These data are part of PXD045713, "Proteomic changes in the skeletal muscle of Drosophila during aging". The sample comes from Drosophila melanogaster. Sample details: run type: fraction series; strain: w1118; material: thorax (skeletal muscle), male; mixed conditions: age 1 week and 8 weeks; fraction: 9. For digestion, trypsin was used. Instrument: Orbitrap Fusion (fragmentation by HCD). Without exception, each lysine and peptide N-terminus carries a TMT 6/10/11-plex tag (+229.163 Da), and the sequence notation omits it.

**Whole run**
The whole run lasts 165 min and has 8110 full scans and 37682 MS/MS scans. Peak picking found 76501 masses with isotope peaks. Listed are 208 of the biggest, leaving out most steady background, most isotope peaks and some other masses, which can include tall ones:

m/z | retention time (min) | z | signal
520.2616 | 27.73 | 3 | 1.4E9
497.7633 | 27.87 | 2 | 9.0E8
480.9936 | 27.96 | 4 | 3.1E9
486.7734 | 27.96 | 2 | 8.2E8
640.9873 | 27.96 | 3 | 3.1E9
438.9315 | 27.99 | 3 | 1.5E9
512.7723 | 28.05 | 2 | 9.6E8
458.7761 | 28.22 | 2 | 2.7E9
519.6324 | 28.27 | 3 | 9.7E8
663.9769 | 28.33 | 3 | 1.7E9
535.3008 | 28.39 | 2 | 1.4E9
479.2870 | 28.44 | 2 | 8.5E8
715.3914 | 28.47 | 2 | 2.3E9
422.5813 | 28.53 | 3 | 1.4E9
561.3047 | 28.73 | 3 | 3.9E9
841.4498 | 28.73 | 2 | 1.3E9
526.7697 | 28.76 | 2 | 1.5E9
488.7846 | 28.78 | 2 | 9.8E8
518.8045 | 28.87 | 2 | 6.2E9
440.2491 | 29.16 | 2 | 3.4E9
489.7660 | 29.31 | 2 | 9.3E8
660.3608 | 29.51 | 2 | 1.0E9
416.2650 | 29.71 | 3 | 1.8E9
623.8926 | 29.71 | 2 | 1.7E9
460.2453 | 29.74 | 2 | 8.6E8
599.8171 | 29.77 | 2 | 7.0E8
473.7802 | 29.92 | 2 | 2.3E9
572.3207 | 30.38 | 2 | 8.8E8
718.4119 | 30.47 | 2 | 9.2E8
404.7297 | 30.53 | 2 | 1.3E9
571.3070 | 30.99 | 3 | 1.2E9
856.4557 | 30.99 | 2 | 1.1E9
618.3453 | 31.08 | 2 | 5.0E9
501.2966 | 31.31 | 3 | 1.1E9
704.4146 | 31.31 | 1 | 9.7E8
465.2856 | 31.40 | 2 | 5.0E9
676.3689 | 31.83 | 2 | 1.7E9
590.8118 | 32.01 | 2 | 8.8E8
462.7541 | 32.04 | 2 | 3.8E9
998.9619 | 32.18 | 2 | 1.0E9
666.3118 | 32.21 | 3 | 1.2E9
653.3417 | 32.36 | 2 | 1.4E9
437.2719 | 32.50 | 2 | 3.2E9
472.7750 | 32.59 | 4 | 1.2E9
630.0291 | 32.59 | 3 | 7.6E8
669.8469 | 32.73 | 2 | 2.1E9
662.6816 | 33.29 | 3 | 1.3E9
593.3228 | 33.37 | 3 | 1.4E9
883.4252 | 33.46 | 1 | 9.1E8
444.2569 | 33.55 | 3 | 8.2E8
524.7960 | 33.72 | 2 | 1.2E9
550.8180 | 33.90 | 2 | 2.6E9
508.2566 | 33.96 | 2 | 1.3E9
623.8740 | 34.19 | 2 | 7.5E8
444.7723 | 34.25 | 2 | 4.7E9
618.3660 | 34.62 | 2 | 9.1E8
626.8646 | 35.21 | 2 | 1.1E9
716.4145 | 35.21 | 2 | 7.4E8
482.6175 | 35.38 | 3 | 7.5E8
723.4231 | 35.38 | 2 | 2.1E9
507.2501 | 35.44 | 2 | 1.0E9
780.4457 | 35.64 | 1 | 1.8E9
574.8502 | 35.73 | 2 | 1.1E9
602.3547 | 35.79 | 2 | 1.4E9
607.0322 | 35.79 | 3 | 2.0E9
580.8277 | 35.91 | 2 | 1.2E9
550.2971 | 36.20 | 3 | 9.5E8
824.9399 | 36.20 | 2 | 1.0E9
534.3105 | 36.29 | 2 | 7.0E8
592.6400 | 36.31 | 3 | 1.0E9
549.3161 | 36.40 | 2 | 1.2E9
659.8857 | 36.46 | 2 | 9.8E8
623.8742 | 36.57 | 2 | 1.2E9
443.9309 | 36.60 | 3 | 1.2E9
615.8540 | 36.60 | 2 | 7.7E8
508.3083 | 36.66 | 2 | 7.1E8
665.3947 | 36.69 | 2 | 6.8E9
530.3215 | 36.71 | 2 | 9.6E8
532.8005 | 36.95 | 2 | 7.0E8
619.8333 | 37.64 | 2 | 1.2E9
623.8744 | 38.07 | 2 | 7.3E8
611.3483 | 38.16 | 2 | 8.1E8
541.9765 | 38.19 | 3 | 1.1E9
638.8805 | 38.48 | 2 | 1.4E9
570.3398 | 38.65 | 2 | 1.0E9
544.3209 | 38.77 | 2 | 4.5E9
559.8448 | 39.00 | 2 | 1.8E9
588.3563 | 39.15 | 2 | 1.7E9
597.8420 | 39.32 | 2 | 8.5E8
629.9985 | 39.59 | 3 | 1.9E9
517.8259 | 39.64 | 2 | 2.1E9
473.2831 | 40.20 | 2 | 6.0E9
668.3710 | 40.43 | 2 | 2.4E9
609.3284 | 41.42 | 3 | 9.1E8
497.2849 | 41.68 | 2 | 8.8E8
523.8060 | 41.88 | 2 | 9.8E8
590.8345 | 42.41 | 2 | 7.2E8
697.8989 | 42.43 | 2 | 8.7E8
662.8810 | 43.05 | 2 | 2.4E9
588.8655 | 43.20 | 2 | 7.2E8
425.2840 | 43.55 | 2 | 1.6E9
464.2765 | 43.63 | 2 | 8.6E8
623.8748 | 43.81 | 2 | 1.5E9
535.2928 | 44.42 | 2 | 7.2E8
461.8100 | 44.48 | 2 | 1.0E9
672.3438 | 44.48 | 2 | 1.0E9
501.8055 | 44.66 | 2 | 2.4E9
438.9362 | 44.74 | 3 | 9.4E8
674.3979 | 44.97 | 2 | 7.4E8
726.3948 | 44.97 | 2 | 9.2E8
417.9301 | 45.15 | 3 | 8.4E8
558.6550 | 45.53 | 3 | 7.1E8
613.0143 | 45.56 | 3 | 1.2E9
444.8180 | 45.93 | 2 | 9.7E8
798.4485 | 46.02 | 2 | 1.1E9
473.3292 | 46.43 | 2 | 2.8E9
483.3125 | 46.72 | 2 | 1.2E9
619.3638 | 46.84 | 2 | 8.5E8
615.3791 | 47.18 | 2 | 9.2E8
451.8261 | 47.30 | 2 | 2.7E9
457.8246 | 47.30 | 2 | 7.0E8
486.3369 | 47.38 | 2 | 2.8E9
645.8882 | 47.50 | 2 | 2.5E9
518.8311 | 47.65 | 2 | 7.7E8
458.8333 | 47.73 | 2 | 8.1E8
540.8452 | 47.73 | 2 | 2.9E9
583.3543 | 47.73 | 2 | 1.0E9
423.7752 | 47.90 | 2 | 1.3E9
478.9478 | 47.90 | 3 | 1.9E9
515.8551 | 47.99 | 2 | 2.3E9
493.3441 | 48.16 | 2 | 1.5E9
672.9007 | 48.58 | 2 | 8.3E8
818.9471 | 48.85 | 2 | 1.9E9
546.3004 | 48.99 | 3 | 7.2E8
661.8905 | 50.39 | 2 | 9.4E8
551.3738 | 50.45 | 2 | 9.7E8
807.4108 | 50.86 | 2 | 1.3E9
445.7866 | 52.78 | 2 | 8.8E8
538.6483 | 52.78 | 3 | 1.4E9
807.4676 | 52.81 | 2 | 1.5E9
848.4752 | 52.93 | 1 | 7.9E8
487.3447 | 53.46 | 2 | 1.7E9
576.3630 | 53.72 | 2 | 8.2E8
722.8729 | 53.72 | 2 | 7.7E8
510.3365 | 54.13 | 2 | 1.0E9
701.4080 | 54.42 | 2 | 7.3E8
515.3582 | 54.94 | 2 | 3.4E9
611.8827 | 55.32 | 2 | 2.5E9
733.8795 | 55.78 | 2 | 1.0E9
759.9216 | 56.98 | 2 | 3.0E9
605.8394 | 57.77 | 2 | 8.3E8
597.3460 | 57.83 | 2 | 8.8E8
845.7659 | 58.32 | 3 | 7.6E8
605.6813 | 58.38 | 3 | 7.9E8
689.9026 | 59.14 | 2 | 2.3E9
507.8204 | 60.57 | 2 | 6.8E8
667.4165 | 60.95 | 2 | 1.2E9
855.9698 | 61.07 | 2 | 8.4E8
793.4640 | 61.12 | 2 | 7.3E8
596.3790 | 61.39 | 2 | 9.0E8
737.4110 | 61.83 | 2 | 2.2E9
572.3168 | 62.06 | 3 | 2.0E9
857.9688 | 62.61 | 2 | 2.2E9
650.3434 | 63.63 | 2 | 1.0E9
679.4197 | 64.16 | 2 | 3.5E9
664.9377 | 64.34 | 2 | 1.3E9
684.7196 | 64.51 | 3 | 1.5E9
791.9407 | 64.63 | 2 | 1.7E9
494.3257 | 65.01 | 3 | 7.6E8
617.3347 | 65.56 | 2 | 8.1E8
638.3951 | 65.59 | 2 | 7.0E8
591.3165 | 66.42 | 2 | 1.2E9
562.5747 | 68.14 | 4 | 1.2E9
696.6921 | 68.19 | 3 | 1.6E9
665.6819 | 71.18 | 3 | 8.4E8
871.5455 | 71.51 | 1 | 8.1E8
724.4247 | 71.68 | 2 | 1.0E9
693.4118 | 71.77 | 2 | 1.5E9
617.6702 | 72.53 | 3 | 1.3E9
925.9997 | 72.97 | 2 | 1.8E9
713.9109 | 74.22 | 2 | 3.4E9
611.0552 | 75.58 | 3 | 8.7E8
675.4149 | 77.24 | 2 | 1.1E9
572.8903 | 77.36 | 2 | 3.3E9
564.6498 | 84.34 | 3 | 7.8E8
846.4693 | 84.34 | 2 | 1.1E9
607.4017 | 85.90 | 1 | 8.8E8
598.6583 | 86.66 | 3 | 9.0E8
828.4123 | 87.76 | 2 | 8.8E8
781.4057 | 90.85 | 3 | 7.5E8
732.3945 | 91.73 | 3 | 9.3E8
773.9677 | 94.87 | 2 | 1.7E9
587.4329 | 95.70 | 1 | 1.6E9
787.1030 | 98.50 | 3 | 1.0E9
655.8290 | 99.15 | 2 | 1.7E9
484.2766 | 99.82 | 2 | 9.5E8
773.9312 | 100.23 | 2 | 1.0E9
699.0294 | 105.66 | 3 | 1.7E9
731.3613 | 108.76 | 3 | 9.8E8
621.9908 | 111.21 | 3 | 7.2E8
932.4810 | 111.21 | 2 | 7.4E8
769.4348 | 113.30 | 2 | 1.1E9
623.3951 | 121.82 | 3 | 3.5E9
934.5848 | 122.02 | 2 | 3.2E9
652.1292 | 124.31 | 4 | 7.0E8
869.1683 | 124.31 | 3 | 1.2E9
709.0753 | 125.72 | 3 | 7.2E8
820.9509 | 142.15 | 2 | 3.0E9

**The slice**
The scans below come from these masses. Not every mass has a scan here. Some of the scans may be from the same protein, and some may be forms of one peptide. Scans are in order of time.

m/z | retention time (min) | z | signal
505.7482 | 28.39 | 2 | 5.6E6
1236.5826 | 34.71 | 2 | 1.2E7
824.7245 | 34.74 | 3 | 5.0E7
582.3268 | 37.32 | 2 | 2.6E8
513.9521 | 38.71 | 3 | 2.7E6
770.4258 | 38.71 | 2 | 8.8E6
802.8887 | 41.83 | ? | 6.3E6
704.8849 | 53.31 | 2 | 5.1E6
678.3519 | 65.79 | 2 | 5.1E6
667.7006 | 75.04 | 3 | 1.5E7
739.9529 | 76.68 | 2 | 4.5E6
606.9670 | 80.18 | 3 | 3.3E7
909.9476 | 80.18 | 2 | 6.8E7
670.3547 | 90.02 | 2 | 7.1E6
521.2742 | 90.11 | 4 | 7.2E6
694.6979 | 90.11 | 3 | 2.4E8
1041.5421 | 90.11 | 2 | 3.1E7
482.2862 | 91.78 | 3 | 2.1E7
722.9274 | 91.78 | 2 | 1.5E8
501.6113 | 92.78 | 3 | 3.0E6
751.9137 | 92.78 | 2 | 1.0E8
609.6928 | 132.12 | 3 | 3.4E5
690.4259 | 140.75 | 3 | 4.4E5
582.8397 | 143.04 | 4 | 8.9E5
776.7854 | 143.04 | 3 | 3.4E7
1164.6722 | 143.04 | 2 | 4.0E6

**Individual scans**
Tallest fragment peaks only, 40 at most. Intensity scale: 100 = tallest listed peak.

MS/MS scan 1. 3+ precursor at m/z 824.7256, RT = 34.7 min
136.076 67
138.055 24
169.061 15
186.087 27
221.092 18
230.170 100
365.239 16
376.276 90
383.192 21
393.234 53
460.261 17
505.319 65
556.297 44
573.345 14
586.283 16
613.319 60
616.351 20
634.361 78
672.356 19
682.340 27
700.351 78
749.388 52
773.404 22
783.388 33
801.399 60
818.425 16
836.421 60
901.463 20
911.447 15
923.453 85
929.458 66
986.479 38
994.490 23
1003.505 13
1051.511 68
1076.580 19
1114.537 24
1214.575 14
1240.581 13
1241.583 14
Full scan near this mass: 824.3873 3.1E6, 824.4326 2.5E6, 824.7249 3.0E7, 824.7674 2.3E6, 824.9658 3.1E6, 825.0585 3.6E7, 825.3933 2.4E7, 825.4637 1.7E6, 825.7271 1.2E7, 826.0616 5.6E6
First choice: YYGSTQGQGSYGASSDEEK
P(correct): 0.99
Also possible: none
Source protein: Ryanodine receptor (RyR, Q24498)
Annotation: 136.076 is immonium Y | 186.087 is internal QG | 221.092 is internal YG | 230.170 is whole tag | 365.239 is a1 | 376.276 is y1 | 393.234 is b1 | 505.319 is y2 | 556.297 is b2 | 613.319 is b3 | 616.351 is y3-H2O | 634.361 is y3 | 672.356 is a4 | 682.340 is b4-H2O | 700.351 is b4 | 749.388 is y4 | 773.404 is a5 | 783.388 is b5-H2O | 801.399 is b5 | 836.421 is y5 | 901.463 is a6 | 911.447 is b6-H2O | 923.453 is y6 | 929.458 is b6 | 986.479 is b7 | 994.490 is y7 | 1051.511 is y8 | 1114.537 is b8 | 1214.575 is y9 | 1240.581 is b10-H2O | 1241.583 is b10-H2O iso1

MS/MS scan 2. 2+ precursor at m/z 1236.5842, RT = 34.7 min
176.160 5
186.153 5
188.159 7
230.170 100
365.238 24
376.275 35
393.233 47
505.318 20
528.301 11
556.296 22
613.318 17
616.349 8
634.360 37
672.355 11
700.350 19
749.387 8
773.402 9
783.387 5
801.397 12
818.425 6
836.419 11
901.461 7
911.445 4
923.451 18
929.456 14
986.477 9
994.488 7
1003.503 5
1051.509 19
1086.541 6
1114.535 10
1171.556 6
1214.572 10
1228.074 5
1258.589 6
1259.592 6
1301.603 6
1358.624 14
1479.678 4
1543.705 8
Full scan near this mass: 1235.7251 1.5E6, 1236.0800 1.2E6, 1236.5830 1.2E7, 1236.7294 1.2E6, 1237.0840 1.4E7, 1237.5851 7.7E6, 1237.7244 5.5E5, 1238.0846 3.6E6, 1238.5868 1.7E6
The same neutral mass as scan 1, at another charge and at about the same time. Shared peaks include that scan's y2, y3, y4, y5, y6, y7, y8 and y9.
First choice: YYGSTQGQGSYGASSDEEK
P(correct): 0.99
Also possible: none
Source protein: Ryanodine receptor (RyR, Q24498)
Annotation: 230.170 is whole tag | 365.238 is a1 | 376.275 is y1 | 393.233 is b1 | 505.318 is y2 | 528.301 is a2 | 556.296 is b2 | 613.318 is b3 | 616.349 is y3-H2O | 634.360 is y3 | 672.355 is a4 | 700.350 is b4 | 749.387 is y4 | 773.402 is a5 | 783.387 is b5-H2O | 801.397 is b5 | 836.419 is y5 | 901.461 is a6 | 911.445 is b6-H2O | 923.451 is y6 | 929.456 is b6 | 986.477 is b7 | 994.488 is y7 | 1051.509 is y8 | 1086.541 is a8 | 1114.535 is b8 | 1171.556 is b9 | 1214.572 is y9 | 1228.074 is precursor-NH3^2+ | 1258.589 is b10 | 1259.592 is b10 iso1 | 1301.603 is y10 | 1358.624 is y11 | 1543.705 is y13

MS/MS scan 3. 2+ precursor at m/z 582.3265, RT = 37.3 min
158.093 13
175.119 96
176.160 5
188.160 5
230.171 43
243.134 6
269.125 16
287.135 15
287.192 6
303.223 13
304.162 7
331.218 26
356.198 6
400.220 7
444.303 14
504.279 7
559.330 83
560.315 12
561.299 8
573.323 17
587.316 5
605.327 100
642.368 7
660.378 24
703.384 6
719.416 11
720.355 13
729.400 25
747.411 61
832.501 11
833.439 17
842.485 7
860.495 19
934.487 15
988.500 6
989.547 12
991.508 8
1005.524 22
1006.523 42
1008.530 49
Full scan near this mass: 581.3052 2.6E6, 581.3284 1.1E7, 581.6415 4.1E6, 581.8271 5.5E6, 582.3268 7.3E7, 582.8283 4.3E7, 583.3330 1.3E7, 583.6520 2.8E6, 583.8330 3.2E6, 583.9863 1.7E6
First choice: TLDTSLER
P(correct): 0.99
Also possible: none
Source protein: Ryanodine receptor (RyR, Q24498)
Annotation: 158.093 is y1-NH3 | 175.119 is y1 | 230.171 is whole tag | 243.134 is internal LE | 287.135 is y2-NH3 | 303.223 is a1 | 304.162 is y2 | 331.218 is b1 | 400.220 is y3-NH3 | 444.303 is b2 | 504.279 is y4 | 559.330 is b3 | 573.323 is precursor-H2O^2+ | 587.316 is y5-H2O | 605.327 is y5 | 642.368 is b4-H2O | 660.378 is b4 | 719.416 is a5 | 720.355 is y6 | 729.400 is b5-H2O | 747.411 is b5 | 832.501 is a6 | 833.439 is y7 | 842.485 is b6-H2O | 860.495 is b6 | 989.547 is b7

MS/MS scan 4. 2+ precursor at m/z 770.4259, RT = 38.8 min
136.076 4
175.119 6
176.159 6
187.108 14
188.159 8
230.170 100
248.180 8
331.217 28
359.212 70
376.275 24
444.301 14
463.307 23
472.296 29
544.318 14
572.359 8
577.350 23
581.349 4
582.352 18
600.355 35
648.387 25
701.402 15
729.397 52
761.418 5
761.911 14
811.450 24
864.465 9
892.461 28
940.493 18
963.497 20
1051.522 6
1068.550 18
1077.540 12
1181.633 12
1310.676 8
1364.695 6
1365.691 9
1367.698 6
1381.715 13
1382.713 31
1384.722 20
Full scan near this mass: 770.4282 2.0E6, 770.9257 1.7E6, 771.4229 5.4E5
First choice: EIQEYANSK
P(correct): 0.99
Also possible: none
Source protein: Ras-related protein Rab-30 (Rab30, Q9VM50)
Annotation: 136.076 is immonium Y | 230.170 is whole tag | 331.217 is a1 | 359.212 is b1 | 376.275 is y1 | 444.301 is a2 | 463.307 is y2 | 472.296 is b2 | 572.359 is a3 | 577.350 is y3 | 600.355 is b3 | 648.387 is y4 | 701.402 is a4 | 729.397 is b4 | 761.418 is precursor-H2O^2+ | 761.911 is precursor-NH3^2+ | 811.450 is y5 | 864.465 is a5 | 892.461 is b5 | 940.493 is y6 | 963.497 is b6 | 1051.522 is y7-NH3 | 1068.550 is y7 | 1077.540 is b7 | 1181.633 is y8

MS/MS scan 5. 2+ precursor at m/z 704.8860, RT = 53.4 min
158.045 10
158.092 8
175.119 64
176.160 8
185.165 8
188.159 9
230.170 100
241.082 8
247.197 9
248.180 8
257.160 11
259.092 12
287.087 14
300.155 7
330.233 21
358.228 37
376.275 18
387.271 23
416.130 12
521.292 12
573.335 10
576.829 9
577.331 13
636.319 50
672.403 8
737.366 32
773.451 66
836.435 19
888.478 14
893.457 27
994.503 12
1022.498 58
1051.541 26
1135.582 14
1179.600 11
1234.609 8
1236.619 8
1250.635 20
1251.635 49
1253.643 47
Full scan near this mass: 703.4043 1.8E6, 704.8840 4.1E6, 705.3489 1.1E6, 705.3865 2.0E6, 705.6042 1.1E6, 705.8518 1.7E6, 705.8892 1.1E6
First choice: QYDTVGELVR
P(correct): 0.99
Also possible: none
Source protein: Ryanodine receptor (RyR, Q24498)
Annotation: 158.092 is y1-NH3 | 175.119 is y1 | 230.170 is whole tag | 257.160 is y2-NH3 | 300.155 is internal GEL | 330.233 is a1 | 358.228 is b1 | 387.271 is y3 | 521.292 is b2 | 573.335 is y5 | 636.319 is b3 | 672.403 is y6 | 737.366 is b4 | 773.451 is y7 | 836.435 is b5 | 888.478 is y8 | 893.457 is b6 | 994.503 is a7 | 1022.498 is b7 | 1051.541 is y9 | 1135.582 is b8

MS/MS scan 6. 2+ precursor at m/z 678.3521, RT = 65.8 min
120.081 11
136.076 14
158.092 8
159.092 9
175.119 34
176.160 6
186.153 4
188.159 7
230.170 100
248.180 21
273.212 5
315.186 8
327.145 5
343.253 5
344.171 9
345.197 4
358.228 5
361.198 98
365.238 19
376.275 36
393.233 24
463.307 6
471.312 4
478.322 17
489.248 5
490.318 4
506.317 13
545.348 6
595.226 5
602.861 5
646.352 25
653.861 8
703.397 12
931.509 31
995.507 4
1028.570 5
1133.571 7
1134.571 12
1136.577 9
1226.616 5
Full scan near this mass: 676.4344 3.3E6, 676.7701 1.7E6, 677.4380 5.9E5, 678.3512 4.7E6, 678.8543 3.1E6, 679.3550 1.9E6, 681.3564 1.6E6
First choice: YIM(ox)NIDWR
P(correct): 0.98
Also possible: none
Source protein: Ryanodine receptor (RyR, Q24498)
Annotation: 136.076 is immonium Y | 158.092 is y1-NH3 | 159.092 is immonium W | 175.119 is y1 | 230.170 is whole tag | 344.171 is y2-NH3 | 361.198 is y2 | 365.238 is a1 | 393.233 is b1 | 478.322 is a2 | 506.317 is b2 | 646.352 is precursor-CH4SO^2+ | 703.397 is b4-CH4SO | 931.509 is b6-CH4SO | 995.507 is b6

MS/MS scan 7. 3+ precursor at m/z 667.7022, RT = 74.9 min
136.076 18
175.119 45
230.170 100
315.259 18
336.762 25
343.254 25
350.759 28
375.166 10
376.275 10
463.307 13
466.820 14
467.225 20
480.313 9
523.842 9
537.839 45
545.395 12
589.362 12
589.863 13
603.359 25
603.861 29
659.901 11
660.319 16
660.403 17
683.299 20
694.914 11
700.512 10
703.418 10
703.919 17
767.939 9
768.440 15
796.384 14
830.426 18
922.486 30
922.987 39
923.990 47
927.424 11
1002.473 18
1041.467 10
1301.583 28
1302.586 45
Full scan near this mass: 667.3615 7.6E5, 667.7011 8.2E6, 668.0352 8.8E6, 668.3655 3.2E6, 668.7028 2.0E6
First choice: LKPYNMLSEYER
P(correct): 0.99
Also possible: none
Source protein: Ryanodine receptor (RyR, Q24498)
Annotation: 136.076 is immonium Y | 175.119 is y1 | 230.170 is whole tag | 315.259 is a1 | 343.254 is b1 | 350.759 is b2^2+ | 375.166 is internal PYN | 467.225 is y3 | 537.839 is b5^2+ | 603.359 is b6^2+ | 603.861 is b6^2+ iso1 | 659.901 is b7^2+ | 660.403 is b7^2+ iso1 | 683.299 is y5 | 700.512 is b2 | 703.418 is b8^2+ | 767.939 is b9^2+ | 768.440 is b9^2+ iso1 | 796.384 is y6 | 927.424 is y7 | 1041.467 is y8 | 1301.583 is y10

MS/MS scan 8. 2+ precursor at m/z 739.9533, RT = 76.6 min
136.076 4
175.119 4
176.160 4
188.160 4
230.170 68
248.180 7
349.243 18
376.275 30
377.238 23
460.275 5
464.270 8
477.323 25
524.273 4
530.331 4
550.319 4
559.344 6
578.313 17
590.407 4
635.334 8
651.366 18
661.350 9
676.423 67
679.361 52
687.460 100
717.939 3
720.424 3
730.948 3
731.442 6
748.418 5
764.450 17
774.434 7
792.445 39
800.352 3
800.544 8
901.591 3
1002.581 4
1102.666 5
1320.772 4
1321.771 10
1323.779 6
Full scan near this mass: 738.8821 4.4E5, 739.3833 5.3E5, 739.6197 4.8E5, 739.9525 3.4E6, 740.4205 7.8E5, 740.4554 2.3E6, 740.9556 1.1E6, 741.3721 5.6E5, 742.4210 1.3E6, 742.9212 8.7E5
First choice: FSNTIPITK
P(correct): 0.99
Also possible: none
Source protein: LD11307p (Dmel\CG8545, A1Z909)
Annotation: 230.170 is whole tag | 349.243 is a1 | 376.275 is y1 | 377.238 is b1 | 464.270 is b2 | 477.323 is y2 | 550.319 is a3 | 578.313 is b3 | 590.407 is y3 | 651.366 is a4 | 661.350 is b4-H2O | 679.361 is b4 | 687.460 is y4 | 730.948 is precursor-H2O^2+ | 731.442 is precursor-NH3^2+ | 764.450 is a5 | 774.434 is b5-H2O | 792.445 is b5 | 800.544 is y5 | 901.591 is y6 | 1002.581 is b7 | 1102.666 is y8

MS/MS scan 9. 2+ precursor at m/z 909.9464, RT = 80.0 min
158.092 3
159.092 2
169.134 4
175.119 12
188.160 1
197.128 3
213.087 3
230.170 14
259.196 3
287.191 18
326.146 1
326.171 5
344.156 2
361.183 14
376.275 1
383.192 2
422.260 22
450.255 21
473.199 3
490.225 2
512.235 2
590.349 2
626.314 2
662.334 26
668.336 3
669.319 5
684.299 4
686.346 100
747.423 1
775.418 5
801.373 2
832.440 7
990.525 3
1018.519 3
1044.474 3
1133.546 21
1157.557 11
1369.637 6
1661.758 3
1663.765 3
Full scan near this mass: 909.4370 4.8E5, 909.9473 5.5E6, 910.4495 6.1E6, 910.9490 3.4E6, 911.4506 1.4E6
First choice: GYPDLGWDPVEGER
P(correct): 0.99
Also possible: none
Source protein: Ryanodine receptor (RyR, Q24498)
Annotation: 158.092 is y1-NH3 | 159.092 is immonium W | 169.134 is internal PV-CO | 175.119 is y1 | 197.128 is internal PV | 213.087 is internal PD | 230.170 is whole tag | 259.196 is a1 | 287.191 is b1 | 326.171 is internal PDL | 344.156 is y3-NH3 | 361.183 is y3 | 383.192 is internal PDLG | 422.260 is a2 | 450.255 is b2 | 473.199 is y4-NH3 | 490.225 is y4 | 512.235 is internal PVEGE | 662.334 is b4 | 668.336 is y6-H2O | 669.319 is y6-NH3 | 684.299 is internal PDLGWD | 686.346 is y6 | 747.423 is a5 | 775.418 is b5 | 801.373 is y7 | 832.440 is b6 | 990.525 is a7 | 1018.519 is b7 | 1044.474 is y9 | 1133.546 is b8 | 1157.557 is y10 | 1369.637 is y12

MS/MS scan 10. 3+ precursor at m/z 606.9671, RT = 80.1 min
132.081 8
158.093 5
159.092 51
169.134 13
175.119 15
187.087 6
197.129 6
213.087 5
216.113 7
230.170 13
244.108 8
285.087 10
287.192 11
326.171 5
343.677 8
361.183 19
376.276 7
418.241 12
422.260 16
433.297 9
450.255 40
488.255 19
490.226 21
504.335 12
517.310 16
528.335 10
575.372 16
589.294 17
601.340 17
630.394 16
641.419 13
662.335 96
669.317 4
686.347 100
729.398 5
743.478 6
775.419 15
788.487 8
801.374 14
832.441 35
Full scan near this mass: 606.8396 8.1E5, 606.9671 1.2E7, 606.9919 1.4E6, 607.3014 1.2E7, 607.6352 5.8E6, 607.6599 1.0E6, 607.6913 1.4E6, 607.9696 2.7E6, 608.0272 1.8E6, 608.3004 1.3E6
The same neutral mass as scan 9, in a different charge state and at about the same time. The peaks in common include scan 9's b4, b5, b6, y1, y3, y4, y6 and y7.
First choice: GYPDLGWDPVEGER
P(correct): 0.99
Also possible: none
Source protein: Ryanodine receptor (RyR, Q24498)
Annotation: 158.093 is y1-NH3 | 159.092 is immonium W | 169.134 is internal PV-CO | 175.119 is y1 | 197.129 is internal PV | 213.087 is internal PD | 216.113 is internal GW-CO | 230.170 is whole tag | 244.108 is internal GW | 287.192 is b1 | 326.171 is internal PDL | 343.677 is y6^2+ | 361.183 is y3 | 422.260 is a2 | 450.255 is b2 | 490.226 is y4 | 589.294 is y5 | 662.335 is b4 | 669.317 is y6-NH3 | 686.347 is y6 | 775.419 is b5 | 801.374 is y7 | 832.441 is b6

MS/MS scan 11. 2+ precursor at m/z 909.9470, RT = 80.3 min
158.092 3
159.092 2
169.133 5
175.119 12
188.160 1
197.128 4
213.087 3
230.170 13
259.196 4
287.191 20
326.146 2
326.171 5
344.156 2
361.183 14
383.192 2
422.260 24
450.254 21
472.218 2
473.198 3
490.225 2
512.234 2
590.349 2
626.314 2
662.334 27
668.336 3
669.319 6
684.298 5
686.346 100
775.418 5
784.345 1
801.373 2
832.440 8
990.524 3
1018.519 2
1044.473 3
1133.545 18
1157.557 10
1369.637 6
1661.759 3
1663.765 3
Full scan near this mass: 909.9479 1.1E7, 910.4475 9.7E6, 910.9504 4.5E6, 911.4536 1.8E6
The same neutral mass as scan 10, in a different charge state and at about the same time. Shared peaks include that scan's b4, b5, b6, y1, y3, y4, y6 and y7.
First choice: GYPDLGWDPVEGER
P(correct): 0.99
Also possible: none
Source protein: Ryanodine receptor (RyR, Q24498)
Annotation: 158.092 is y1-NH3 | 159.092 is immonium W | 169.133 is internal PV-CO | 175.119 is y1 | 197.128 is internal PV | 213.087 is internal PD | 230.170 is whole tag | 259.196 is a1 | 287.191 is b1 | 326.171 is internal PDL | 344.156 is y3-NH3 | 361.183 is y3 | 383.192 is internal PDLG | 422.260 is a2 | 450.254 is b2 | 472.218 is y4-H2O | 473.198 is y4-NH3 | 490.225 is y4 | 512.234 is internal PVEGE | 662.334 is b4 | 668.336 is y6-H2O | 669.319 is y6-NH3 | 684.298 is internal PDLGWD | 686.346 is y6 | 775.418 is b5 | 784.345 is y7-NH3 | 801.373 is y7 | 832.440 is b6 | 990.524 is a7 | 1018.519 is b7 | 1044.473 is y9 | 1133.545 is b8 | 1157.557 is y10 | 1369.637 is y12

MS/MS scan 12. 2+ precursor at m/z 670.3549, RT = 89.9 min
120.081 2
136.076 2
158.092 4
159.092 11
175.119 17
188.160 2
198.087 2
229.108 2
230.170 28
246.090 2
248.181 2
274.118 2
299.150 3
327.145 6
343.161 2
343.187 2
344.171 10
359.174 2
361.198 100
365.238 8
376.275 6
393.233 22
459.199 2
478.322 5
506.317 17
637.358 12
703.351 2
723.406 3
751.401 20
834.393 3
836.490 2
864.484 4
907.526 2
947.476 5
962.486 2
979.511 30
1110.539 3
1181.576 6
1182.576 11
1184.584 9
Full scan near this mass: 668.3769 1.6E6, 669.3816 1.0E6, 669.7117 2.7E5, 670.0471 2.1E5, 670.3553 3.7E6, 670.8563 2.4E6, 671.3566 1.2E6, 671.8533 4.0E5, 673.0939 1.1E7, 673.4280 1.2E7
Compared with scan 6, the neutral mass is about 15.99 Da lighter. The peaks in common include scan 6's b1, b2, y1 and y2. Moved by the same mass: that scan's b6 to 979.511.
First choice: YIMNIDWR
P(correct): 0.99
Also possible: none
Source protein: Ryanodine receptor (RyR, Q24498)
Annotation: 136.076 is immonium Y | 158.092 is y1-NH3 | 159.092 is immonium W | 175.119 is y1 | 230.170 is whole tag | 246.090 is internal MN | 343.161 is internal NID | 343.187 is y2-H2O | 344.171 is y2-NH3 | 359.174 is internal IMN | 361.198 is y2 | 365.238 is a1 | 393.233 is b1 | 459.199 is y3-NH3 | 478.322 is a2 | 506.317 is b2 | 637.358 is b3 | 703.351 is y5 | 723.406 is a4 | 751.401 is b4 | 834.393 is y6 | 836.490 is a5 | 864.484 is b5 | 947.476 is y7 | 962.486 is b6-NH3 | 979.511 is b6

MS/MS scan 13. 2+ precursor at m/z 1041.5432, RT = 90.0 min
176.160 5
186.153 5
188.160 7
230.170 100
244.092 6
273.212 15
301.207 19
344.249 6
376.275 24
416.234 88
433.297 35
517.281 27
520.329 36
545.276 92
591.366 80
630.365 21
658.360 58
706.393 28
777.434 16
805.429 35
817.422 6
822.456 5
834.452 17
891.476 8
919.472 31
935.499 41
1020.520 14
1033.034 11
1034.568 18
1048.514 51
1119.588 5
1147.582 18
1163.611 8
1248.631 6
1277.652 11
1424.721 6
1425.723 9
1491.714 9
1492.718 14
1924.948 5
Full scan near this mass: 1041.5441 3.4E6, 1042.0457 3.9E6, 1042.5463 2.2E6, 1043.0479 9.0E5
First choice: ADELFNEVTQDASGK
P(correct): 0.99
Also possible: none
Source protein: Ryanodine receptor (RyR, Q24498)
Annotation: 230.170 is whole tag | 244.092 is internal NE | 273.212 is a1 | 301.207 is b1 | 376.275 is y1 | 416.234 is b2 | 433.297 is y2 | 517.281 is a3 | 520.329 is y3 | 545.276 is b3 | 591.366 is y4 | 630.365 is a4 | 658.360 is b4 | 706.393 is y5 | 777.434 is a5 | 805.429 is b5 | 817.422 is y6-NH3 | 834.452 is y6 | 891.476 is a6 | 919.472 is b6 | 935.499 is y7 | 1020.520 is a7 | 1033.034 is precursor-NH3^2+ | 1034.568 is y8 | 1048.514 is b7 | 1119.588 is a8 | 1147.582 is b8 | 1163.611 is y9 | 1248.631 is b9 | 1277.652 is y10 | 1424.721 is y11 | 1425.723 is y11 iso1 | 1491.714 is b11 | 1492.718 is b11 iso1

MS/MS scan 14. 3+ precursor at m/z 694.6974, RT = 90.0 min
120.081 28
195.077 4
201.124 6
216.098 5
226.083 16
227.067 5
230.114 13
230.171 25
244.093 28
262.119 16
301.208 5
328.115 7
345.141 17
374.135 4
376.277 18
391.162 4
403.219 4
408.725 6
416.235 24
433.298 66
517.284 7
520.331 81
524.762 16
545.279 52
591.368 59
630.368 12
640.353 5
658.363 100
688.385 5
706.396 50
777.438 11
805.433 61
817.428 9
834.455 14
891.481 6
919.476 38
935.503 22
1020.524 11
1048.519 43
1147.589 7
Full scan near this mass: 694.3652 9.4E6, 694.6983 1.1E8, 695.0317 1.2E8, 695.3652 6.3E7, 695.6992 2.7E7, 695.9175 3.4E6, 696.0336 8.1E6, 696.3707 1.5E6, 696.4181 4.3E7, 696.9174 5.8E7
The same neutral mass as scan 13, in a different charge state and at about the same time. Shared peaks include that scan's b8, y1, y2, y3, y4, y5, y6 and y7.
First choice: ADELFNEVTQDASGK
P(correct): 0.99
Also possible: none
Source protein: Ryanodine receptor (RyR, Q24498)
Annotation: 120.081 is immonium F | 201.124 is internal VT | 216.098 is internal ASG | 226.083 is internal NE-H2O | 230.114 is internal TQ | 230.171 is whole tag | 244.093 is internal NE | 262.119 is internal FN | 301.208 is b1 | 345.141 is internal TQD | 376.277 is y1 | 391.162 is internal FNE | 408.725 is y6-H2O^2+ | 416.235 is b2 | 433.298 is y2 | 517.284 is a3 | 520.331 is y3 | 545.279 is b3 | 591.368 is y4 | 630.368 is a4 | 640.353 is b4-H2O | 658.363 is b4 | 688.385 is y5-H2O | 706.396 is y5 | 777.438 is a5 | 805.433 is b5 | 817.428 is y6-NH3 | 834.455 is y6 | 891.481 is a6 | 919.476 is b6 | 935.503 is y7 | 1020.524 is a7 | 1048.519 is b7 | 1147.589 is b8

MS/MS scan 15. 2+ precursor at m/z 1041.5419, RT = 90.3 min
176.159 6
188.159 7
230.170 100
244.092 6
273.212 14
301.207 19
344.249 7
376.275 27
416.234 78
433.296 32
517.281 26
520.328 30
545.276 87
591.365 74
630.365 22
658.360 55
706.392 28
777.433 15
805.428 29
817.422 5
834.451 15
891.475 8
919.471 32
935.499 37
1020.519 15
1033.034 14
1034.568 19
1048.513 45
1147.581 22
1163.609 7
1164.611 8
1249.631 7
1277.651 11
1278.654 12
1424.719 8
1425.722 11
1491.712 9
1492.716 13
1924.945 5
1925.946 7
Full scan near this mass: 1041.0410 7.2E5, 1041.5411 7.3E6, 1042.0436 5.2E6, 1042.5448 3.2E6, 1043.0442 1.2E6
The same neutral mass as scan 14, at another charge and at about the same time. The peaks in common include that scan's b8, y1, y2, y3, y4, y5, y6 and y7.
First choice: ADELFNEVTQDASGK
P(correct): 0.99
Also possible: none
Source protein: Ryanodine receptor (RyR, Q24498)
Annotation: 230.170 is whole tag | 244.092 is internal NE | 273.212 is a1 | 301.207 is b1 | 376.275 is y1 | 416.234 is b2 | 433.296 is y2 | 517.281 is a3 | 520.328 is y3 | 545.276 is b3 | 591.365 is y4 | 630.365 is a4 | 658.360 is b4 | 706.392 is y5 | 777.433 is a5 | 805.428 is b5 | 817.422 is y6-NH3 | 834.451 is y6 | 891.475 is a6 | 919.471 is b6 | 935.499 is y7 | 1020.519 is a7 | 1033.034 is precursor-NH3^2+ | 1034.568 is y8 | 1048.513 is b7 | 1147.581 is b8 | 1163.609 is y9 | 1164.611 is y9 iso1 | 1277.651 is y10 | 1278.654 is y10 iso1 | 1424.719 is y11 | 1425.722 is y11 iso1 | 1491.712 is b11 | 1492.716 is b11 iso1

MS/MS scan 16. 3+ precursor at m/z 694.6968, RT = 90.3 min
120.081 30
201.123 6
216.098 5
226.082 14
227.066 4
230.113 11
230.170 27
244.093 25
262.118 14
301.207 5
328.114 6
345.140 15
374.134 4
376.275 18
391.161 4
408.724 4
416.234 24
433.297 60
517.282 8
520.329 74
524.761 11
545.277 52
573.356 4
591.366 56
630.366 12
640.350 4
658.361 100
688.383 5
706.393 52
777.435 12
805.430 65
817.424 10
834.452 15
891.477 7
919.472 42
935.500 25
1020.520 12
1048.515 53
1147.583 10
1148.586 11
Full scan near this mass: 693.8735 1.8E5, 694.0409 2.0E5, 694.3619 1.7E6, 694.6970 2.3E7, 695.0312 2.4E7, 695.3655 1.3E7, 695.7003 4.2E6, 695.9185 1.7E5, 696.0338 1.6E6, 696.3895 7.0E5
The same neutral mass as scan 15, at another charge and at about the same time. Recurring here: that scan's b8, y1, y2, y3, y4, y5, y6 and y7.
First choice: ADELFNEVTQDASGK
P(correct): 0.99
Also possible: none
Source protein: Ryanodine receptor (RyR, Q24498)
Annotation: 120.081 is immonium F | 201.123 is internal VT | 216.098 is internal ASG | 226.082 is internal NE-H2O | 230.113 is internal TQ | 230.170 is whole tag | 244.093 is internal NE | 262.118 is internal FN | 301.207 is b1 | 345.140 is internal TQD | 376.275 is y1 | 391.161 is internal FNE | 408.724 is y6-H2O^2+ | 416.234 is b2 | 433.297 is y2 | 517.282 is a3 | 520.329 is y3 | 545.277 is b3 | 573.356 is y4-H2O | 591.366 is y4 | 630.366 is a4 | 640.350 is b4-H2O | 658.361 is b4 | 688.383 is y5-H2O | 706.393 is y5 | 777.435 is a5 | 805.430 is b5 | 817.424 is y6-NH3 | 834.452 is y6 | 891.477 is a6 | 919.472 is b6 | 935.500 is y7 | 1020.520 is a7 | 1048.515 is b7 | 1147.583 is b8 | 1148.586 is b8 iso1

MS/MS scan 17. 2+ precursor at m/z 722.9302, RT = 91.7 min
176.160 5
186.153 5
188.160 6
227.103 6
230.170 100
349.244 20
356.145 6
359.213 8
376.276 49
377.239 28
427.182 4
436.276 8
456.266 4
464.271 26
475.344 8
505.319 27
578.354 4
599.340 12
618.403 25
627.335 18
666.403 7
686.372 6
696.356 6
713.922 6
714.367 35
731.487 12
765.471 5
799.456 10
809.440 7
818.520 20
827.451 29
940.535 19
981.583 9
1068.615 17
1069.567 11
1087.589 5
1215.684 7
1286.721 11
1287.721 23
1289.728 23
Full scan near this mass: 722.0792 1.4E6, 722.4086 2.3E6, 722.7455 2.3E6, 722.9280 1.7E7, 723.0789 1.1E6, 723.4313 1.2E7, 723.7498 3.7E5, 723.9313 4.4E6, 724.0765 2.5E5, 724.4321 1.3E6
First choice: FSYSLLEK
P(correct): 0.90
Also possible: none
Source protein: Ryanodine receptor (RyR, Q24498)
Annotation: 230.170 is whole tag | 349.244 is a1 | 376.276 is y1 | 377.239 is b1 | 436.276 is a2 | 464.271 is b2 | 505.319 is y2 | 599.340 is a3 | 618.403 is y3 | 627.335 is b3 | 686.372 is a4 | 696.356 is b4-H2O | 713.922 is precursor-H2O^2+ | 714.367 is b4 | 731.487 is y4 | 799.456 is a5 | 809.440 is b5-H2O | 818.520 is y5 | 827.451 is b5 | 940.535 is b6 | 981.583 is y6 | 1068.615 is y7

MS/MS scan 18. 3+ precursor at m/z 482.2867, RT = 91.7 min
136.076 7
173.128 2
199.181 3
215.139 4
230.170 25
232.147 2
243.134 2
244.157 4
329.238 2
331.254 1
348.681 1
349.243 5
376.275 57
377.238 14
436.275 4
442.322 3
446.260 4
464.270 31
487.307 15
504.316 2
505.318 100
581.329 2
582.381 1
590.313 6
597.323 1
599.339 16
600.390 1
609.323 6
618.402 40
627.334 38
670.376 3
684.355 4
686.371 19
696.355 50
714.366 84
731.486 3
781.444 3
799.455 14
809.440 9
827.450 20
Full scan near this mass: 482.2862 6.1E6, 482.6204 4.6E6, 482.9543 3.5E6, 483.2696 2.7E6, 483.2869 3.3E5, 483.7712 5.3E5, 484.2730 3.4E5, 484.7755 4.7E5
The same neutral mass as scan 17, in a different charge state and at about the same time. The peaks in common include that scan's b2, b3, b4, b5, y1, y2, y3 and y4.
First choice: FSYSLLEK
P(correct): 0.99
Also possible: none
Source protein: Ryanodine receptor (RyR, Q24498)
Annotation: 136.076 is immonium Y | 215.139 is internal LE-CO | 230.170 is whole tag | 243.134 is internal LE | 244.157 is y2-H2O^2+ | 349.243 is a1 | 376.275 is y1 | 377.238 is b1 | 436.275 is a2 | 446.260 is b2-H2O | 464.270 is b2 | 487.307 is y2-H2O | 505.318 is y2 | 599.339 is a3 | 600.390 is y3-H2O | 609.323 is b3-H2O | 618.402 is y3 | 627.334 is b3 | 686.371 is a4 | 696.355 is b4-H2O | 714.366 is b4 | 731.486 is y4 | 799.455 is a5 | 809.440 is b5-H2O | 827.450 is b5

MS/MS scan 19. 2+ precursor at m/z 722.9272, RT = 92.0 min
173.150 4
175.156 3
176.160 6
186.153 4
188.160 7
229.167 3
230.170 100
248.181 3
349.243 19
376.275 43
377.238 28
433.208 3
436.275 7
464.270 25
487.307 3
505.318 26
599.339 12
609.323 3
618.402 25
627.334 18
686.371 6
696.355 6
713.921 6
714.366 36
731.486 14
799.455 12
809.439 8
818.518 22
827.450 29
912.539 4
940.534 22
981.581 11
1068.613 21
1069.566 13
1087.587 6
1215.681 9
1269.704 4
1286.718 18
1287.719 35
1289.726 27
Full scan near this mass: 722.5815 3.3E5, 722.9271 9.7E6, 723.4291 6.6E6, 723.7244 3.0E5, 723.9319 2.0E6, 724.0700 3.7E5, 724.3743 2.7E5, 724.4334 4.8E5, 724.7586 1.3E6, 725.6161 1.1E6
The same neutral mass as scan 18, in a different charge state and at about the same time. Recurring here: that scan's b2, b3, b4, b5, y1, y2, y3 and y4.
First choice: FSYSLLEK
P(correct): 0.99
Also possible: none
Source protein: Ryanodine receptor (RyR, Q24498)
Annotation: 230.170 is whole tag | 349.243 is a1 | 376.275 is y1 | 377.238 is b1 | 436.275 is a2 | 464.270 is b2 | 487.307 is y2-H2O | 505.318 is y2 | 599.339 is a3 | 609.323 is b3-H2O | 618.402 is y3 | 627.334 is b3 | 686.371 is a4 | 696.355 is b4-H2O | 713.921 is precursor-H2O^2+ | 714.366 is b4 | 731.486 is y4 | 799.455 is a5 | 809.439 is b5-H2O | 818.518 is y5 | 827.450 is b5 | 912.539 is a6 | 940.534 is b6 | 981.581 is y6 | 1068.613 is y7

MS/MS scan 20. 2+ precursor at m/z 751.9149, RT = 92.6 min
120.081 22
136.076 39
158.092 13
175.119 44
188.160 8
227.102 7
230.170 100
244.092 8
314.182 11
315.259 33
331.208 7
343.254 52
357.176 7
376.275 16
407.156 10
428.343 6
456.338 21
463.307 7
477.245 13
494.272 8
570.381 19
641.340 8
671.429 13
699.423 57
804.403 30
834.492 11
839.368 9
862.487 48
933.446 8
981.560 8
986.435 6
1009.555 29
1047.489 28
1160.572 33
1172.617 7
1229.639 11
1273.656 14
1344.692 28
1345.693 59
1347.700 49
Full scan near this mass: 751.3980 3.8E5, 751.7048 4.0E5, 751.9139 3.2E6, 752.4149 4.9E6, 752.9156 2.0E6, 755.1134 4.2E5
First choice: LINEYFYGVR
P(correct): 0.99
Also possible: none
Source protein: Ryanodine receptor (RyR, Q24498)
Annotation: 120.081 is immonium F | 136.076 is immonium Y | 158.092 is y1-NH3 | 175.119 is y1 | 230.170 is whole tag | 244.092 is internal NE | 314.182 is y3-NH3 | 315.259 is a1 | 331.208 is y3 | 343.254 is b1 | 357.176 is internal INE | 407.156 is internal NEY | 428.343 is a2 | 456.338 is b2 | 477.245 is y4-NH3 | 494.272 is y4 | 570.381 is b3 | 641.340 is y5 | 671.429 is a4 | 699.423 is b4 | 804.403 is y6 | 834.492 is a5 | 862.487 is b5 | 933.446 is y7 | 981.560 is a6 | 1009.555 is b6 | 1047.489 is y8 | 1160.572 is y9 | 1172.617 is b7 | 1229.639 is b8

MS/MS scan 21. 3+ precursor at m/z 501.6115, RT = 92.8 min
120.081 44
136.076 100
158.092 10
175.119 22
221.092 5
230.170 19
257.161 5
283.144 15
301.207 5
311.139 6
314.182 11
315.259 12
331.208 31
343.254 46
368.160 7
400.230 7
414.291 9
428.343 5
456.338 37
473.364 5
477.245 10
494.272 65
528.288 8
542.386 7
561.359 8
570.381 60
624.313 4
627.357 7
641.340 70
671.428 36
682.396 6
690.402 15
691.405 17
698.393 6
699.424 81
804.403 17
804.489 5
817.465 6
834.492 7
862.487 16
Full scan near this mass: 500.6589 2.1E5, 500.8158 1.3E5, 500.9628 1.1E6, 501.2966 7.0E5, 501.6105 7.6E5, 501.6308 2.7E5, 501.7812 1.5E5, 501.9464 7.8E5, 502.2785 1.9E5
The same neutral mass as scan 20, in a different charge state and at about the same time. The peaks in common include that scan's b3, b4, b5, y1, y3, y4, y5 and y6.
First choice: LINEYFYGVR
P(correct): 0.99
Also possible: none
Source protein: Ryanodine receptor (RyR, Q24498)
Annotation: 120.081 is immonium F | 136.076 is immonium Y | 158.092 is y1-NH3 | 175.119 is y1 | 221.092 is internal YG | 230.170 is whole tag | 257.161 is y2-NH3 | 283.144 is internal YF-CO | 311.139 is internal YF | 314.182 is y3-NH3 | 315.259 is a1 | 331.208 is y3 | 343.254 is b1 | 368.160 is internal FYG | 428.343 is a2 | 456.338 is b2 | 477.245 is y4-NH3 | 494.272 is y4 | 542.386 is a3 | 570.381 is b3 | 624.313 is y5-NH3 | 641.340 is y5 | 671.428 is a4 | 682.396 is b4-NH3 | 699.424 is b4 | 804.403 is y6 | 834.492 is a5 | 862.487 is b5

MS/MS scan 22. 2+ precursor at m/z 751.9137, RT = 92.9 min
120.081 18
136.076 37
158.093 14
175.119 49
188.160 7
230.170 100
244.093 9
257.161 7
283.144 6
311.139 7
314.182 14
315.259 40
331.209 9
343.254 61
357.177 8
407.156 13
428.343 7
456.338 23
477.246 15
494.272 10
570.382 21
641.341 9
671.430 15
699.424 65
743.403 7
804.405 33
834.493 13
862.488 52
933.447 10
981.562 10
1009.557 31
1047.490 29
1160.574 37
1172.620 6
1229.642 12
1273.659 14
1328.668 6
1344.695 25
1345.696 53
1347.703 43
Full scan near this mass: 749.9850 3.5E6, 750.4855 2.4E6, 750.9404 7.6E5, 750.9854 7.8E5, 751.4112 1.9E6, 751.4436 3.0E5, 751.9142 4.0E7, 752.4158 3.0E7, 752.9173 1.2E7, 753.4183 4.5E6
Same neutral mass as scan 21, in a different charge state and at about the same time. Recurring here: that scan's b3, b4, b5, y1, y3, y4, y5 and y6.
First choice: LINEYFYGVR
P(correct): 0.99
Also possible: none
Source protein: Ryanodine receptor (RyR, Q24498)
Annotation: 120.081 is immonium F | 136.076 is immonium Y | 158.093 is y1-NH3 | 175.119 is y1 | 230.170 is whole tag | 244.093 is internal NE | 257.161 is y2-NH3 | 283.144 is internal YF-CO | 311.139 is internal YF | 314.182 is y3-NH3 | 315.259 is a1 | 331.209 is y3 | 343.254 is b1 | 357.177 is internal INE | 407.156 is internal NEY | 428.343 is a2 | 456.338 is b2 | 477.246 is y4-NH3 | 494.272 is y4 | 570.382 is b3 | 641.341 is y5 | 671.430 is a4 | 699.424 is b4 | 743.403 is precursor-NH3^2+ | 804.405 is y6 | 834.493 is a5 | 862.488 is b5 | 933.447 is y7 | 981.562 is a6 | 1009.557 is b6 | 1047.490 is y8 | 1160.574 is y9 | 1172.620 is b7 | 1229.642 is b8

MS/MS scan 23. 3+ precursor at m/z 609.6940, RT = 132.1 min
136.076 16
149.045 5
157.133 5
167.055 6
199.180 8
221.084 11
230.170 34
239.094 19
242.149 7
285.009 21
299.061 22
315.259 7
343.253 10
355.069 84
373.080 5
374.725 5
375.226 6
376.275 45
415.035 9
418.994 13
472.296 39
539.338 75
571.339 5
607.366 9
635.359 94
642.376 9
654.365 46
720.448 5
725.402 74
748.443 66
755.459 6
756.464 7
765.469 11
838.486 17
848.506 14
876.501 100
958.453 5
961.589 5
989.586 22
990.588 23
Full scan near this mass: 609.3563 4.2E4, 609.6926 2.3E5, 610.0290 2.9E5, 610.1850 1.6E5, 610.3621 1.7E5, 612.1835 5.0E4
First choice: IEYLQLIADYK
P(correct): 0.99
Also possible: none
Source protein: Ubiquitin-protein ligase E3C (Dmel\CG3356, Q9W196)
Annotation: 136.076 is immonium Y | 230.170 is whole tag | 242.149 is internal LQ | 315.259 is a1 | 343.253 is b1 | 376.275 is y1 | 472.296 is b2 | 539.338 is y2 | 607.366 is a3 | 635.359 is b3 | 654.365 is y3 | 720.448 is a4 | 725.402 is y4 | 748.443 is b4 | 838.486 is y5 | 848.506 is a5 | 876.501 is b5 | 961.589 is a6 | 989.586 is b6 | 990.588 is b6 iso1

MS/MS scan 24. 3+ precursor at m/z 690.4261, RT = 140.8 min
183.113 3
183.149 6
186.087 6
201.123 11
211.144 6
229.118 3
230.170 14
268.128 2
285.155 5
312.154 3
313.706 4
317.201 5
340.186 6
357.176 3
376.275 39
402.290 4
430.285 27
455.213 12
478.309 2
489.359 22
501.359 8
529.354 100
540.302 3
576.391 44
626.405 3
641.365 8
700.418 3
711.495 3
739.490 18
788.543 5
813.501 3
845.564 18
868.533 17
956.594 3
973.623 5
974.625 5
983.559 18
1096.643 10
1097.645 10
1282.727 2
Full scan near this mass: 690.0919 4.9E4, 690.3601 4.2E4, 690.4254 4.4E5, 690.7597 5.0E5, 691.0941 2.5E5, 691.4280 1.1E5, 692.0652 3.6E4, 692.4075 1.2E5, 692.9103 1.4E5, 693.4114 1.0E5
First choice: SLVPLEDLQGVLSLK
P(correct): 0.99
Also possible: none
Source protein: Ryanodine receptor (RyR, Q24498)
Annotation: 183.113 is internal LS-H2O | 183.149 is internal PL-CO | 186.087 is internal QG | 201.123 is internal LS | 211.144 is internal PL | 229.118 is internal DL | 230.170 is whole tag | 285.155 is internal QGV | 317.201 is b1 | 340.186 is internal PLE | 357.176 is internal DLQ | 376.275 is y1 | 402.290 is a2 | 430.285 is b2 | 455.213 is internal PLED | 478.309 is y7-H2O^2+ | 489.359 is y2 | 501.359 is a3 | 529.354 is b3 | 576.391 is y3 | 626.405 is b4 | 711.495 is a5 | 739.490 is b5 | 788.543 is y5 | 845.564 is y6 | 868.533 is b6 | 956.594 is y7-NH3 | 973.623 is y7 | 974.625 is y7 iso1 | 983.559 is b7 | 1096.643 is b8 | 1097.645 is b8 iso1

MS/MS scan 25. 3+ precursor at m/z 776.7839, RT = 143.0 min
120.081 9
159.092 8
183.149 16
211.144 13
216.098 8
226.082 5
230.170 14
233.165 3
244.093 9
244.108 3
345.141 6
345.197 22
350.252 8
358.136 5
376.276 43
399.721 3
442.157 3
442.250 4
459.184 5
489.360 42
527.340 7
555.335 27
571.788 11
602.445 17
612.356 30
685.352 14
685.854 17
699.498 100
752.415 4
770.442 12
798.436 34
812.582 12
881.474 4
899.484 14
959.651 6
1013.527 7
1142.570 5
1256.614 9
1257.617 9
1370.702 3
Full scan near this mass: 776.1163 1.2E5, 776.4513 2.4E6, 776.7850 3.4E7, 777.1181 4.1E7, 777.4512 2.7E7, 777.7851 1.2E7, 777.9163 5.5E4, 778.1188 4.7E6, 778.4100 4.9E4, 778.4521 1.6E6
First choice: DPIGWTNENLFLPLIK
P(correct): 0.99
Also possible: none
Source protein: Ryanodine receptor (RyR, Q24498)
Annotation: 120.081 is immonium F | 159.092 is immonium W | 183.149 is internal PI-CO | 211.144 is internal PI | 216.098 is internal TN | 226.082 is internal NE-H2O | 230.170 is whole tag | 244.093 is internal NE | 244.108 is internal GW | 345.141 is internal TNE | 345.197 is b1 | 350.252 is y4^2+ | 358.136 is internal NEN | 376.276 is y1 | 442.250 is b2 | 459.184 is internal TNEN | 489.360 is y2 | 527.340 is a3 | 555.335 is b3 | 602.445 is y3 | 612.356 is b4 | 699.498 is y4 | 770.442 is a5 | 798.436 is b5 | 812.582 is y5 | 881.474 is b6-H2O | 899.484 is b6 | 959.651 is y6 | 1013.527 is b7 | 1142.570 is b8 | 1256.614 is b9 | 1257.617 is b9 iso1

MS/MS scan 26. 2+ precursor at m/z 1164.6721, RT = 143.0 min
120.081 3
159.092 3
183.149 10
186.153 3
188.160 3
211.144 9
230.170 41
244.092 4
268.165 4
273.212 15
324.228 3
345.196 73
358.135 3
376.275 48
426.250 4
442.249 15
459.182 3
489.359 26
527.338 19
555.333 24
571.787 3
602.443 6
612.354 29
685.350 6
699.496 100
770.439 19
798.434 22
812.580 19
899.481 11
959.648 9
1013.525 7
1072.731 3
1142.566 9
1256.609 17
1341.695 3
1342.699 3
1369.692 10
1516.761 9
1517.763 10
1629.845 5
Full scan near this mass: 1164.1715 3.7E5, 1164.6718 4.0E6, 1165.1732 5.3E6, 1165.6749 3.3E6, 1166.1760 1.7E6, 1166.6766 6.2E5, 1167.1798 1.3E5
The same neutral mass as scan 25, at another charge and at about the same time. The peaks in common include that scan's b8, b9, y1, y2, y3, y4, y5 and y6.
First choice: DPIGWTNENLFLPLIK
P(correct): 0.99
Also possible: none
Source protein: Ryanodine receptor (RyR, Q24498)
Annotation: 120.081 is immonium F | 159.092 is immonium W | 183.149 is internal PI-CO | 211.144 is internal PI | 230.170 is whole tag | 244.092 is internal NE | 268.165 is internal PIG | 324.228 is internal LPL | 345.196 is b1 | 358.135 is internal NEN | 376.275 is y1 | 442.249 is b2 | 459.182 is internal TNEN | 489.359 is y2 | 527.338 is a3 | 555.333 is b3 | 602.443 is y3 | 612.354 is b4 | 699.496 is y4 | 770.439 is a5 | 798.434 is b5 | 812.580 is y5 | 899.481 is b6 | 959.648 is y6 | 1013.525 is b7 | 1072.731 is y7 | 1142.566 is b8 | 1256.609 is b9 | 1341.695 is a10 | 1342.699 is a10 iso1 | 1369.692 is b10 | 1516.761 is b11 | 1517.763 is b11 iso1 | 1629.845 is b12

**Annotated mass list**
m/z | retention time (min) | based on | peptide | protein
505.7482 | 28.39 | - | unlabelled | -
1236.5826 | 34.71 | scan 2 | YYGSTQGQGSYGASSDEEK | RyR
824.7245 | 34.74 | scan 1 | YYGSTQGQGSYGASSDEEK | RyR
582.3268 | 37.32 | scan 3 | TLDTSLER | RyR
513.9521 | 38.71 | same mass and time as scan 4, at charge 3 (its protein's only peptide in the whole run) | EIQEYANSK | Rab30 (rests on one peptide)
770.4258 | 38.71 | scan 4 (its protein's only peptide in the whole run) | EIQEYANSK | Rab30 (rests on one peptide)
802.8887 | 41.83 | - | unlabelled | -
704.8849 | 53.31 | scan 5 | QYDTVGELVR | RyR
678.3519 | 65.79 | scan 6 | YIM(ox)NIDWR | RyR
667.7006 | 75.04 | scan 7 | LKPYNMLSEYER | RyR
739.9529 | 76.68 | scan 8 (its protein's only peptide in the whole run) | FSNTIPITK | LD11307p (A1Z909) (rests on one peptide)
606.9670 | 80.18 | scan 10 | GYPDLGWDPVEGER | RyR
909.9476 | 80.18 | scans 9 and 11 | GYPDLGWDPVEGER | RyR
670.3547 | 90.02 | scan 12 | YIMNIDWR | RyR
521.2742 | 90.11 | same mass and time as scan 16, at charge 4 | ADELFNEVTQDASGK | RyR
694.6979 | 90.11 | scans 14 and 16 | ADELFNEVTQDASGK | RyR
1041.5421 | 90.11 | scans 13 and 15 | ADELFNEVTQDASGK | RyR
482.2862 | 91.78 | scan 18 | FSYSLLEK | RyR
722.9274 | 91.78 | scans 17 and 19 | FSYSLLEK | RyR
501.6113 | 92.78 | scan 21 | LINEYFYGVR | RyR
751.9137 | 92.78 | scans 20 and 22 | LINEYFYGVR | RyR
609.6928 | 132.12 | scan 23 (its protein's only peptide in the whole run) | IEYLQLIADYK | Ubiquitin-protein ligase E3C (Q9W196) (rests on one peptide)
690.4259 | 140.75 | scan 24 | SLVPLEDLQGVLSLK | RyR
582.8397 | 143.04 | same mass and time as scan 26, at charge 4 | DPIGWTNENLFLPLIK | RyR
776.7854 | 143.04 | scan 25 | DPIGWTNENLFLPLIK | RyR
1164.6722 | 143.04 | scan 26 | DPIGWTNENLFLPLIK | RyR

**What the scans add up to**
- Scans 1, 2, 3, 5, 6, 7, 9, 10, 11, 12, 13, 14, 15, 16, 17, 18, 19, 20, 21, 22, 24, 25 and 26: 11 peptides of Ryanodine receptor (RyR, Q24498). These scans cover residues 1455-1462, 1528-1537, 1596-1610, 1929-1944, 2194-2203, 2405-2418, 2553-2567, 2748-2766, 2887-2898, 3059-3066 and 4852-4859 of its 5127 residues.